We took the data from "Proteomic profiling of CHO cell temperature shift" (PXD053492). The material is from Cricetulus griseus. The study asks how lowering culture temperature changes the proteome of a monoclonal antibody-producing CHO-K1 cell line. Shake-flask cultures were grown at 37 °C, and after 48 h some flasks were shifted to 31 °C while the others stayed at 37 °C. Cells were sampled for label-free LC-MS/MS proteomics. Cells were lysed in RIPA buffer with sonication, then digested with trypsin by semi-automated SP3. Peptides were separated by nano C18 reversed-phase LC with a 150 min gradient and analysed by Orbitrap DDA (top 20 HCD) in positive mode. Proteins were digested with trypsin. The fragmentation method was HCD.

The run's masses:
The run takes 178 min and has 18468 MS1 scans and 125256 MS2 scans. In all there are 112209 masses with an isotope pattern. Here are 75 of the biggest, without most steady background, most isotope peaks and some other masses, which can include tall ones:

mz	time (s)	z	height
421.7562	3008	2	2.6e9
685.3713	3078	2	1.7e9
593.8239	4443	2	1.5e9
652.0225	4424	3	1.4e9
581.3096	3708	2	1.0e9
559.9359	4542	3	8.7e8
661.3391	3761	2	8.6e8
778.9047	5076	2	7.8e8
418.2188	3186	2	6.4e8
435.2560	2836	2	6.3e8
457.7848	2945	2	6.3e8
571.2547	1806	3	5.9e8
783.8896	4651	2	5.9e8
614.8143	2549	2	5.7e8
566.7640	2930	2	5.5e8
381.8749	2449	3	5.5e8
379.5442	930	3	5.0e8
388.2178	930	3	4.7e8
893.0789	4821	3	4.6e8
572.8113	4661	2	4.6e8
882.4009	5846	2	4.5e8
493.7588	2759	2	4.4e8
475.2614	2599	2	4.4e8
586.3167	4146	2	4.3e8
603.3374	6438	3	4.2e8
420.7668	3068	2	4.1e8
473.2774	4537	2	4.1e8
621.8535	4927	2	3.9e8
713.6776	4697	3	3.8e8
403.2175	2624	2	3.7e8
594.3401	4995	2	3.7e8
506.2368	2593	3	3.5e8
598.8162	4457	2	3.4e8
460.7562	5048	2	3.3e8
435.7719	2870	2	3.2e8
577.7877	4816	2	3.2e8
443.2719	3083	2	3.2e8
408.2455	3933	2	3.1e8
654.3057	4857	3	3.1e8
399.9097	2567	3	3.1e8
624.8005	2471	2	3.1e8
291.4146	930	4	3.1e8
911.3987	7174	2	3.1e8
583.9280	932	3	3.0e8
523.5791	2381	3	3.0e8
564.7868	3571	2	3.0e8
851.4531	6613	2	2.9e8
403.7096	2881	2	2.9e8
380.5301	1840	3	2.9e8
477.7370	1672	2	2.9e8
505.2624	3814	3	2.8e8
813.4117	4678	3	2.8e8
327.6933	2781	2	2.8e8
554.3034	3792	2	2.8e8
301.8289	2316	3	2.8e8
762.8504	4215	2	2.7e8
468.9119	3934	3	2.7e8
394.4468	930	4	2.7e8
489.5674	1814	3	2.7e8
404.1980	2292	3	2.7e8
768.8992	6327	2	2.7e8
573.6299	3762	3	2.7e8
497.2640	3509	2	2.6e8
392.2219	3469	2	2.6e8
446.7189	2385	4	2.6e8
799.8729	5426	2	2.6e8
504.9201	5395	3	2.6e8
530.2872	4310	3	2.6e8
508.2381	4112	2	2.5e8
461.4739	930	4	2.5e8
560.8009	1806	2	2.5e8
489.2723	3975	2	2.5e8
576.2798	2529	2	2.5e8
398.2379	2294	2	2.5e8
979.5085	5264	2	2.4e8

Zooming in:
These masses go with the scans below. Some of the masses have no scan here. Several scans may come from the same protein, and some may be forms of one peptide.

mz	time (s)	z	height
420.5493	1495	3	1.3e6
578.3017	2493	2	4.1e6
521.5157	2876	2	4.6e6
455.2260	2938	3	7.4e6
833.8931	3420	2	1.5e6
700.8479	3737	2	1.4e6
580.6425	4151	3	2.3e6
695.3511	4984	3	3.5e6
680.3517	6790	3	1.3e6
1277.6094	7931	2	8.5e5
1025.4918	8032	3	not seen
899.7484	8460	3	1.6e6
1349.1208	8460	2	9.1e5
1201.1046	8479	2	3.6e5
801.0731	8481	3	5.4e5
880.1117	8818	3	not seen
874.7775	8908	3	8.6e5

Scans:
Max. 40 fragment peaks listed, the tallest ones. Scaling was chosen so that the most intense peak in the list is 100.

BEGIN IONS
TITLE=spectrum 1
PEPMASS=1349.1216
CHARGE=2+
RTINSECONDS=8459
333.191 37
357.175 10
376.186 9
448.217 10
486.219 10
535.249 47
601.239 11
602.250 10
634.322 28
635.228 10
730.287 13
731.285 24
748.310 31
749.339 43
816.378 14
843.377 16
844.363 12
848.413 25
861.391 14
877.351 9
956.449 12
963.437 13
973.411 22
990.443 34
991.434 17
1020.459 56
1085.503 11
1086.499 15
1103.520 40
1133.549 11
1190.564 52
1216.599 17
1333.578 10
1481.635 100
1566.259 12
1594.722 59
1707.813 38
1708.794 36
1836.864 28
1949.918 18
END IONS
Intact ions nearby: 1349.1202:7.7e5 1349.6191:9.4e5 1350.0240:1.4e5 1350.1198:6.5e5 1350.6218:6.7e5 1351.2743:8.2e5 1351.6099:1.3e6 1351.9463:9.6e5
Interpretation: IFDENELELLMC[Carbamidomethyl]GLGDVDVSDWK
Match confidence: 99%
Protein: E3 ubiquitin-protein ligase (A0A8C2N3Q8)
Ions assigned: 333.191 = y2 | 357.175 = NEL internal | 376.186 = b3 | 448.217 = y3 | 486.219 = ENEL internal | 535.249 = y4 | 602.250 = b5-17 | 634.322 = y5 | 731.285 = b6-17 | 748.310 = b6 | 749.339 = y6 | 843.377 = b7-18 | 844.363 = b7-17 | 848.413 = y7 | 861.391 = b7 | 963.437 = y8 | 973.411 = b8-17 | 990.443 = b8 | 1020.459 = y9 | 1085.503 = b9-18 | 1086.499 = b9-17 | 1103.520 = b9 | 1133.549 = y10 | 1190.564 = y11 | 1216.599 = b10 | 1333.578 = y12-17 | 1481.635 = y13 | 1594.722 = y14 | 1707.813 = y15 | 1836.864 = y16 | 1949.918 = y17

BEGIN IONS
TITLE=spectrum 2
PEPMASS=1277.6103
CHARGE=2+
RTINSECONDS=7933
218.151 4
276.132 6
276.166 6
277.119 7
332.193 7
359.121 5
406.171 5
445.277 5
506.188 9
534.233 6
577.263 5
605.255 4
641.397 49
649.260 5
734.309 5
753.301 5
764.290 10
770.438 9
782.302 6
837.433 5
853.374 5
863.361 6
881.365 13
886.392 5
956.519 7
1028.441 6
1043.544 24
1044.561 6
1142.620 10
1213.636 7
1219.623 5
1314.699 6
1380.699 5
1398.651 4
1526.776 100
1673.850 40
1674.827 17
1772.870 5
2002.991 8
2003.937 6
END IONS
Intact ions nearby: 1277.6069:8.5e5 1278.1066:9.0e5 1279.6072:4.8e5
Interpretation: EFFQDDVFPDTAVSWEPVLNAK
Match confidence: 99%
Protein: Coronin (H671_7g18649, A0A061HW82)
Ions assigned: 218.151 = y2 | 276.132 = FQ internal | 277.119 = b2 | 332.193 = y3 | 359.121 = QDD internal | 406.171 = b3-18 | 445.277 = y4 | 506.188 = FQDD internal | 534.233 = b4-18 | 641.397 = y6 | 649.260 = b5-18 | 764.290 = b6-18 | 770.438 = y7 | 782.302 = b6 | 837.433 = y15^2 | 853.374 = a7 | 863.361 = b7-18 | 881.365 = b7 | 956.519 = y8 | 1028.441 = b8 | 1043.544 = y9 | 1142.620 = y10 | 1213.636 = y11 | 1314.699 = y12 | 1526.776 = y14 | 1673.850 = y15 | 2002.991 = y18

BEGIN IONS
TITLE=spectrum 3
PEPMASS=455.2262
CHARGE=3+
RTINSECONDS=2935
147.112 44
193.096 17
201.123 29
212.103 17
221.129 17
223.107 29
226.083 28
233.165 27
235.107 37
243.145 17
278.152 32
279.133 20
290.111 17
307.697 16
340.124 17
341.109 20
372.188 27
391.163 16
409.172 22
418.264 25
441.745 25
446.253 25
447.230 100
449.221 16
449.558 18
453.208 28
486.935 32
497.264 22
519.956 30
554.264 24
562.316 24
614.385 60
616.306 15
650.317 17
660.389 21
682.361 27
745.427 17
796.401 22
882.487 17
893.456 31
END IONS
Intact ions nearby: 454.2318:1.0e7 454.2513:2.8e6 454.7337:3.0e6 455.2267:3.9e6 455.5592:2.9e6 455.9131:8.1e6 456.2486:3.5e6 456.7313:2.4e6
Interpretation: QNDIPNKFEMK
Match confidence: 99%
Protein: E3 ubiquitin-protein ligase (A0A8C2N3Q8)
Ions assigned: 147.112 = y1 | 226.083 = b2-17 | 278.152 = y2 | 340.124 = b3-18 | 341.109 = b3-17 | 447.230 = y7^2 | 449.221 = precursor-18^3 | 449.558 = precursor-18^3 M+1 | 453.208 = b4-18 | 554.264 = y4 | 616.306 = PNKFE internal | 682.361 = y5 | 796.401 = y6 | 893.456 = y7
Likely also present: NQLQHMPVASIK/3 at m/z 455.91, with 418.264 = y4 | 614.385 = y6 | 745.427 = y7 | 882.487 = y8

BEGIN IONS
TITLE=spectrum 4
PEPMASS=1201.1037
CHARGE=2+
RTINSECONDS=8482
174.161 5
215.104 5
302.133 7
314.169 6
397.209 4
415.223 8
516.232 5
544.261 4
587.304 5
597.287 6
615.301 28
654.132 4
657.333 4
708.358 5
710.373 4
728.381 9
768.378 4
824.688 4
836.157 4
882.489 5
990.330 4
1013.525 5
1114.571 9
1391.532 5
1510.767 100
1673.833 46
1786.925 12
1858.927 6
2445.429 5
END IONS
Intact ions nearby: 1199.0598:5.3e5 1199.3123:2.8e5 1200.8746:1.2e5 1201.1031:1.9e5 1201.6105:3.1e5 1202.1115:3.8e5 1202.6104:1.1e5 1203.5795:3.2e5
Interpretation: DVVTEAIYPEAVTMFSVNLFR
Match confidence: 99%
Protein: Serine/threonine-protein phosphatase 2A 56 kDa regulatory subunit (Ppp2r5d, A0A8C2LXC9)
Ions assigned: 215.104 = b2 | 302.133 = TEA internal | 314.169 = b3 | 397.209 = b4-18 | 415.223 = b4 | 544.261 = b5 | 587.304 = a6 | 597.287 = b6-18 | 615.301 = b6 | 710.373 = b7-18 | 728.381 = b7 | 882.489 = y7 | 1013.525 = y8 | 1114.571 = y9 | 1510.767 = y13 | 1673.833 = y14 | 1786.925 = y15

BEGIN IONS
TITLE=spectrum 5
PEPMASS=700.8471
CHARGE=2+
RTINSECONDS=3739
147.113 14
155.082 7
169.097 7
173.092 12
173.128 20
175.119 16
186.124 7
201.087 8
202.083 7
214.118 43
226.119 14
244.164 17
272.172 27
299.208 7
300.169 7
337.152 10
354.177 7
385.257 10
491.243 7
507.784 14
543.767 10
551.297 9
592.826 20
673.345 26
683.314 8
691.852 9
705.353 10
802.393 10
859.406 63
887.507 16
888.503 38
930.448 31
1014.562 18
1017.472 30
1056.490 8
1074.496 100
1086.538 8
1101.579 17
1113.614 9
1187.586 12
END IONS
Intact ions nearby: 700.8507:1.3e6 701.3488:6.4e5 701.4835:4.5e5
Interpretation: GGVLGSAGEGC[Carbamidomethyl]ALPR
Match confidence: 99%
Protein: Cytoplasmic tRNA 2-thiolation protein 1 (Ctu1, A0A3L7HGX5)
Ions assigned: 175.119 = y1 | 186.124 = a3 | 214.118 = b3 | 272.172 = y2 | 385.257 = y3 | 673.345 = y6 | 691.852 = precursor-18^2 | 802.393 = y7 | 859.406 = y8 | 930.448 = y9 | 1017.472 = y10 | 1056.490 = y11-18 | 1074.496 = y11 | 1187.586 = y12

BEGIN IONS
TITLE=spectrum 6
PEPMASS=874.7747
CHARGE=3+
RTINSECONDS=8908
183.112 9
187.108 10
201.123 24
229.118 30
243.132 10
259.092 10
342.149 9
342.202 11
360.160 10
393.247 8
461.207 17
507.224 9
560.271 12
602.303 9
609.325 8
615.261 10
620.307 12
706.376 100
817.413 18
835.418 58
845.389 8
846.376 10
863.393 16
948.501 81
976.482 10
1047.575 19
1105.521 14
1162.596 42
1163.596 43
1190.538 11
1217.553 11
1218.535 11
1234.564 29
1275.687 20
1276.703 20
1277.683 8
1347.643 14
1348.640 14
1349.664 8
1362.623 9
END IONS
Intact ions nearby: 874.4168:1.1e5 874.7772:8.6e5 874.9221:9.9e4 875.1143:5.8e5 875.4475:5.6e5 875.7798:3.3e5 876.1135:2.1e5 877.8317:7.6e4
Interpretation: EVMFLNELEEILDVIEPSEFVK
Match confidence: 99%
Protein: a variant or close relative of Serine/threonine-protein phosphatase 2A 56 kDa regulatory subunit (Ppp2r5d, A0A8C2LXC9)
Ions assigned: 201.123 = a2 | 229.118 = b2 | 243.132 = EL internal | 259.092 = EE internal | 342.149 = b3-18 | 342.202 = ILD internal | 360.160 = b3 | 393.247 = y3 | 507.224 = b4 | 560.271 = PSEFV internal | 602.303 = b5-18 | 609.325 = y5 | 620.307 = b5 | 706.376 = y6 | 817.413 = y7-18 | 835.418 = y7 | 845.389 = b7-18 | 846.376 = b7-17 | 863.393 = b7 | 948.501 = y8 | 976.482 = b8 | 1047.575 = y9 | 1105.521 = b9 | 1162.596 = y10 | 1163.596 = y10 M+1 | 1217.553 = b10-17 | 1234.564 = b10 | 1275.687 = y11 | 1347.643 = b11 | 1348.640 = b11 M+1

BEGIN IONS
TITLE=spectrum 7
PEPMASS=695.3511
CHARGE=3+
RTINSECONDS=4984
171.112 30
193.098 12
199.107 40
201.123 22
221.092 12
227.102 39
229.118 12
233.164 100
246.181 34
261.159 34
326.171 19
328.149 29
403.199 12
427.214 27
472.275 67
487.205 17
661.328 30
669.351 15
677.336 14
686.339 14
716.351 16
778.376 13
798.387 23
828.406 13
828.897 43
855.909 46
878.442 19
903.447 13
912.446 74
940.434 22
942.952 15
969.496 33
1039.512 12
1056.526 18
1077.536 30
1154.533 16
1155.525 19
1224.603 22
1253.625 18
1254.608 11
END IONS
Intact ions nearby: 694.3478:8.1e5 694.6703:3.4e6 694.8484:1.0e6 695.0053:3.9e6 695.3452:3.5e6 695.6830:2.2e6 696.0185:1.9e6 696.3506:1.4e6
Interpretation: FIIDEELFGQTHQHELK
Match confidence: 90%
Protein: E3 ubiquitin-protein ligase (A0A8C2N3Q8)
Ions assigned: 233.164 = a2 | 261.159 = b2 | 669.351 = y11^2 | 798.387 = y13^2 | 855.909 = y14^2 | 903.447 = y15-18^2 | 912.446 = y15^2 | 1077.536 = y9 | 1224.603 = y10

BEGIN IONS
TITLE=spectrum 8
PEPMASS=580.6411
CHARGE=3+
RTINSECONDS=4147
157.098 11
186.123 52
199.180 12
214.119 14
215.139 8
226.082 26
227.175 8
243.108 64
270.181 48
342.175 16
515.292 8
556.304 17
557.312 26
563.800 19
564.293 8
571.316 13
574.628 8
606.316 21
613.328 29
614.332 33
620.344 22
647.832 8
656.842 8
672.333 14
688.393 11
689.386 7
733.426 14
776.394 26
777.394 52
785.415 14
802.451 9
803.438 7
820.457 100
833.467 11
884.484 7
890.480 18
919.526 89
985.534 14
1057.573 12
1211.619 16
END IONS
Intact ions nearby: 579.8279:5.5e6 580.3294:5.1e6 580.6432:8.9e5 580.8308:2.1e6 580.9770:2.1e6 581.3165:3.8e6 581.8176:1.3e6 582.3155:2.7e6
Interpretation: NVLTTPETVLTGHTEK
Match confidence: 90%
Protein: Coronin (H671_7g18649, A0A061HW82)
Ions assigned: 186.123 = a2 | 214.119 = b2 | 606.316 = y11^2 | 647.832 = y12-18^2 | 656.842 = y12^2 | 672.333 = y6 | 785.415 = y7 | 884.484 = y8 | 985.534 = y9 | 1211.619 = y11

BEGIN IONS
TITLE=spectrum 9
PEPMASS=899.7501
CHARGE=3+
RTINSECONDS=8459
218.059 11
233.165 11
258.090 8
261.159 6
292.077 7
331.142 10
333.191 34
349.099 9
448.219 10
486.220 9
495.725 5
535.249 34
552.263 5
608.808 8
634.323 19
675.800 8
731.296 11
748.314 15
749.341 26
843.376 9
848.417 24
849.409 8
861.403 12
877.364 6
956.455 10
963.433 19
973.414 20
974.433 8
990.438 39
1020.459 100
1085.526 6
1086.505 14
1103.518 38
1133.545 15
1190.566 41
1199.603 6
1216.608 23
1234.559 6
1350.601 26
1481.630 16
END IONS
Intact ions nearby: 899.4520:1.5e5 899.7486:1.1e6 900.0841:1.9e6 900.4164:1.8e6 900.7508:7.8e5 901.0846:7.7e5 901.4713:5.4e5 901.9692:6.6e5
The same neutral mass as scan 1, at another charge and at about the same time. Shared peaks include scan 1's y5, y6, y7, y8, y9, y10, y11 and y13.
Interpretation: IFDENELELLMC[Carbamidomethyl]GLGDVDVSDWK
Match confidence: 99%
Protein: E3 ubiquitin-protein ligase (A0A8C2N3Q8)
Ions assigned: 218.059 = C[Carbamidomethyl]G internal | 233.165 = a2 | 261.159 = b2 | 292.077 = MC[Carbamidomethyl] internal | 331.142 = C[Carbamidomethyl]GL internal | 333.191 = y2 | 349.099 = MC[Carbamidomethyl]G internal | 448.219 = y3 | 486.220 = ENEL internal | 535.249 = y4 | 634.323 = y5 | 675.800 = y12^2 | 731.296 = b6-17 | 748.314 = b6 | 749.341 = y6 | 843.376 = b7-18 | 848.417 = y7 | 861.403 = b7 | 963.433 = y8 | 973.414 = b8-17 | 990.438 = b8 | 1020.459 = y9 | 1085.526 = b9-18 | 1086.505 = b9-17 | 1103.518 = b9 | 1133.545 = y10 | 1190.566 = y11 | 1216.608 = b10 | 1350.601 = y12 | 1481.630 = y13

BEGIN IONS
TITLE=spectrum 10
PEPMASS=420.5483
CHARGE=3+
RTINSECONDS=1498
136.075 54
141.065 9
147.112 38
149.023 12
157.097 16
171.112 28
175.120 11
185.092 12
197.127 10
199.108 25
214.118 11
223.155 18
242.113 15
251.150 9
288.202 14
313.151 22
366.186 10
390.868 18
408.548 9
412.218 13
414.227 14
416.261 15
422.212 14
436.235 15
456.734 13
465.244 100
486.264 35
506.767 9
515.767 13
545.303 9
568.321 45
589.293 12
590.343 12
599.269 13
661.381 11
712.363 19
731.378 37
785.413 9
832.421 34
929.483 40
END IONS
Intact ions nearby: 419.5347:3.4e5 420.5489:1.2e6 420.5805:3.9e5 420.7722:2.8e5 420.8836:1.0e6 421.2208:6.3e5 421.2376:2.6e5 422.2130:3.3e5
Interpretation: AGTTPTYGNHIK
Match confidence: 99%
Protein: Coronin (H671_7g18649, A0A061HW82)
Ions assigned: 136.075 = imm(Y) | 147.112 = y1 | 171.112 = TP-28 internal | 199.108 = TP internal | 223.155 = HI-28 internal | 251.150 = HI internal | 313.151 = b4-18 | 422.212 = GNHI internal | 456.734 = y8-17^2 | 465.244 = y8^2 | 506.767 = y9-18^2 | 515.767 = y9^2 | 568.321 = y5 | 731.378 = y6 | 832.421 = y7 | 929.483 = y8

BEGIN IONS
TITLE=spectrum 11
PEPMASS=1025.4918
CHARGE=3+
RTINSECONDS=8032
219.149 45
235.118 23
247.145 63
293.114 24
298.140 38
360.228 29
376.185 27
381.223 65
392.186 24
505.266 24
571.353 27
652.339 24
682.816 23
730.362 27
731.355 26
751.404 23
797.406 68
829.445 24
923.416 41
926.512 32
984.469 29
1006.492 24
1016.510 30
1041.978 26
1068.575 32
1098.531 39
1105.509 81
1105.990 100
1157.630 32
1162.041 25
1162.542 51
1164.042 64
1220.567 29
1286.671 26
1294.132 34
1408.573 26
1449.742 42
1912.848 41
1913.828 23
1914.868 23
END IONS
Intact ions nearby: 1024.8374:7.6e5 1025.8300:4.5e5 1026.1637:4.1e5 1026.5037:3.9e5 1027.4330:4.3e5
Interpretation: VFLYEVLPEAPFFLEC[Carbamidomethyl]NSFTSSDPHK via the M+1 peak
Match confidence: 90%
Protein: Coronin (H671_7g18649, A0A061HW82)
Ions assigned: 219.149 = a2 | 247.145 = b2 | 298.140 = PEA internal | 360.228 = b3 | 381.223 = y3 | 505.266 = LYEV internal | 652.339 = b5 | 751.404 = b6 | 1105.509 = y19^2 | 1162.041 = y20^2 | 1162.542 = y20^2 M+1 | 1408.573 = y12 | 1912.848 = y16

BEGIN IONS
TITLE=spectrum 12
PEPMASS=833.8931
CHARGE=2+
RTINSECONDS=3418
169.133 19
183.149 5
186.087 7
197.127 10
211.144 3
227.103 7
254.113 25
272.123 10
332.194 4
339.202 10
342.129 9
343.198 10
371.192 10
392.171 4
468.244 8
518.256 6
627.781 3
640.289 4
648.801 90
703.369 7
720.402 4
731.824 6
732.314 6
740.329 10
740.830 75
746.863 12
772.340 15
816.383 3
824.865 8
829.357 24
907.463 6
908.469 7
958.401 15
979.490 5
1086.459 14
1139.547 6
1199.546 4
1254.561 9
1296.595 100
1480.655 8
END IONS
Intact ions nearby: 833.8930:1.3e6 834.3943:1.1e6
Interpretation: SSPVPLQEGPGPEGC[Carbamidomethyl]R
Match confidence: 99%
Protein: Coronin (H671_7g18649, A0A061HW82)
Ions assigned: 169.133 = PV-28 internal | 183.149 = PL-28 internal | 197.127 = PV internal | 211.144 = PL internal | 227.103 = PE internal | 254.113 = b3-18 | 272.123 = b3 | 339.202 = PLQ internal | 343.198 = a4 | 371.192 = b4 | 392.171 = y3 | 468.244 = b5 | 640.289 = y12-17^2 | 648.801 = y12^2 | 746.863 = y14^2 | 772.340 = y7 | 829.357 = y8 | 958.401 = y9 | 1086.459 = y10 | 1199.546 = y11 | 1296.595 = y12

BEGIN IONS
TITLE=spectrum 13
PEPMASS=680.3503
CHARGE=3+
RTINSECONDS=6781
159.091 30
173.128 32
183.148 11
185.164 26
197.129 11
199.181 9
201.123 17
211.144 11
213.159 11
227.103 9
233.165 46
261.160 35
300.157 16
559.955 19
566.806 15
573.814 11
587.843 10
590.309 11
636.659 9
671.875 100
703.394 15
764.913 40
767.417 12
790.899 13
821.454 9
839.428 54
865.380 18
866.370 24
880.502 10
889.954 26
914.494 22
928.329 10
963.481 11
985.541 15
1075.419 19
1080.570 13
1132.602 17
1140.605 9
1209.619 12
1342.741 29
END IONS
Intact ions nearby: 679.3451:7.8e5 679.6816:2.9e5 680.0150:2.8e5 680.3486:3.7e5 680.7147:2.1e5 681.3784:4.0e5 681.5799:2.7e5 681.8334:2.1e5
Interpretation: IFTPEELEAEIGRYPFK
Match confidence: 99%
Protein: Heat shock 70 kDa protein 13 (Hspa13, A0A9J7FYI4)
Ions assigned: 233.165 = a2 | 261.160 = b2 | 300.157 = EIG internal | 559.955 = y14^3 | 767.417 = y6 | 790.899 = y13^2 | 839.428 = y14^2 | 880.502 = y7 | 889.954 = y15^2 | 963.481 = y16^2 | 1080.570 = y9 | 1209.619 = y10

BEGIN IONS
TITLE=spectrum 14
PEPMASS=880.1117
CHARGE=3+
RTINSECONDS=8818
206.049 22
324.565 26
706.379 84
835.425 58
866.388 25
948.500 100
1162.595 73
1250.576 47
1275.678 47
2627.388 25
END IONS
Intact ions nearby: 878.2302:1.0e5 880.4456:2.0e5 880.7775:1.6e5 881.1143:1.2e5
Compared with scan 6, this peptide measures about 16.01 Da heavier. The peaks in common include scan 6's y6, y7, y8, y10 and y11. Moved by the same mass: that scan's b10 to 1250.576.
Interpretation: EVM[Oxidation]FLNELEEILDVIEPSEFVK
Match confidence: 90%
Protein: a variant or close relative of Serine/threonine-protein phosphatase 2A 56 kDa regulatory subunit (Ppp2r5d, A0A8C2LXC9)
Ions assigned: 706.379 = y6 | 835.425 = y7 | 948.500 = y8 | 1162.595 = y10 | 1250.576 = b10 | 1275.678 = y11

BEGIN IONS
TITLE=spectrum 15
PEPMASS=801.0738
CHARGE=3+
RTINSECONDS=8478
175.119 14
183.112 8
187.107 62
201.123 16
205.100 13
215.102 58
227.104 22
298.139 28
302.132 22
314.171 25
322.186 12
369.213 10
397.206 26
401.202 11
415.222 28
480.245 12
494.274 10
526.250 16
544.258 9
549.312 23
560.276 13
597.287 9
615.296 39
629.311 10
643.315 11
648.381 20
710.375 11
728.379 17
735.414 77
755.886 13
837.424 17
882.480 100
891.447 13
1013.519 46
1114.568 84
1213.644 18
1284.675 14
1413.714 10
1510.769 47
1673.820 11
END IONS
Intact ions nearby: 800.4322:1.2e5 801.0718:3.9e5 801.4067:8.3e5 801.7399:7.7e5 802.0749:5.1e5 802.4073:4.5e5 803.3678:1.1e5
The same neutral mass as scan 4, in a different charge state and at about the same time. Recurring here: that scan's b5, b6, b7, y7, y8, y9, y13 and y14.
Interpretation: DVVTEAIYPEAVTMFSVNLFR
Match confidence: 99%
Protein: Serine/threonine-protein phosphatase 2A 56 kDa regulatory subunit (Ppp2r5d, A0A8C2LXC9)
Ions assigned: 175.119 = y1 | 183.112 = VT-18 internal | 187.107 = a2 | 201.123 = VT internal | 215.102 = b2 | 227.104 = PE internal | 298.139 = PEA internal | 302.132 = TEA internal | 314.171 = b3 | 322.186 = y2 | 397.206 = b4-18 | 401.202 = VTEA internal | 415.222 = b4 | 526.250 = b5-18 | 544.258 = b5 | 549.312 = y4 | 597.287 = b6-18 | 615.296 = b6 | 648.381 = y5 | 710.375 = b7-18 | 728.379 = b7 | 735.414 = y6 | 755.886 = y13^2 | 837.424 = y14^2 | 882.480 = y7 | 891.447 = b8 | 1013.519 = y8 | 1114.568 = y9 | 1213.644 = y10 | 1284.675 = y11 | 1413.714 = y12 | 1510.769 = y13 | 1673.820 = y14

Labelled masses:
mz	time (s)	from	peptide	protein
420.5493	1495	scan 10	AGTTPTYGNHIK	Coronin (A0A061HW82)
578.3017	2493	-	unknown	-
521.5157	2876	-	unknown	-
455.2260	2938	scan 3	QNDIPNKFEMK	E3 ubiquitin-protein ligase (A0A8C2N3Q8)
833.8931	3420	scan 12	SSPVPLQEGPGPEGC[Carbamidomethyl]R	Coronin (A0A061HW82)
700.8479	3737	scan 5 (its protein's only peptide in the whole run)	GGVLGSAGEGC[Carbamidomethyl]ALPR	Ctu1 (rests on one peptide)
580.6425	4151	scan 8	NVLTTPETVLTGHTEK	Coronin (A0A061HW82)
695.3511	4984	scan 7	FIIDEELFGQTHQHELK	E3 ubiquitin-protein ligase (A0A8C2N3Q8)
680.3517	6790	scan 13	IFTPEELEAEIGRYPFK	Hspa13
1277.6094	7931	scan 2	EFFQDDVFPDTAVSWEPVLNAK	Coronin (A0A061HW82)
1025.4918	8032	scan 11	VFLYEVLPEAPFFLEC[Carbamidomethyl]NSFTSSDPHK via the M+1 peak	Coronin (A0A061HW82)
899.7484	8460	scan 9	IFDENELELLMC[Carbamidomethyl]GLGDVDVSDWK	E3 ubiquitin-protein ligase (A0A8C2N3Q8)
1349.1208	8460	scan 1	IFDENELELLMC[Carbamidomethyl]GLGDVDVSDWK	E3 ubiquitin-protein ligase (A0A8C2N3Q8)
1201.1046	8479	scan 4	DVVTEAIYPEAVTMFSVNLFR	Ppp2r5d
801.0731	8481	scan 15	DVVTEAIYPEAVTMFSVNLFR	Ppp2r5d
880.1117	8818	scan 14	EVM[Oxidation]FLNELEEILDVIEPSEFVK	a variant or close relative of Ppp2r5d
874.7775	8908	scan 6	EVMFLNELEEILDVIEPSEFVK	a variant or close relative of Ppp2r5d

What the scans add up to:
- Scans 1, 3, 7 and 9: 3 peptides of E3 ubiquitin-protein ligase (A0A8C2N3Q8). These scans cover residues 522-532, 686-702 and 753-775 of its 886 residues.
- Scans 2, 8, 10, 11 and 12: 5 peptides of Coronin (H671_7g18649, A0A061HW82). These scans cover residues 49-60, 600-615, 687-702, 774-799 and 840-861 of its 1067 residues.
- Scans 4, 6, 14 and 15: 2 peptides of Serine/threonine-protein phosphatase 2A 56 kDa regulatory subunit (Ppp2r5d, A0A8C2LXC9) or of its close relatives.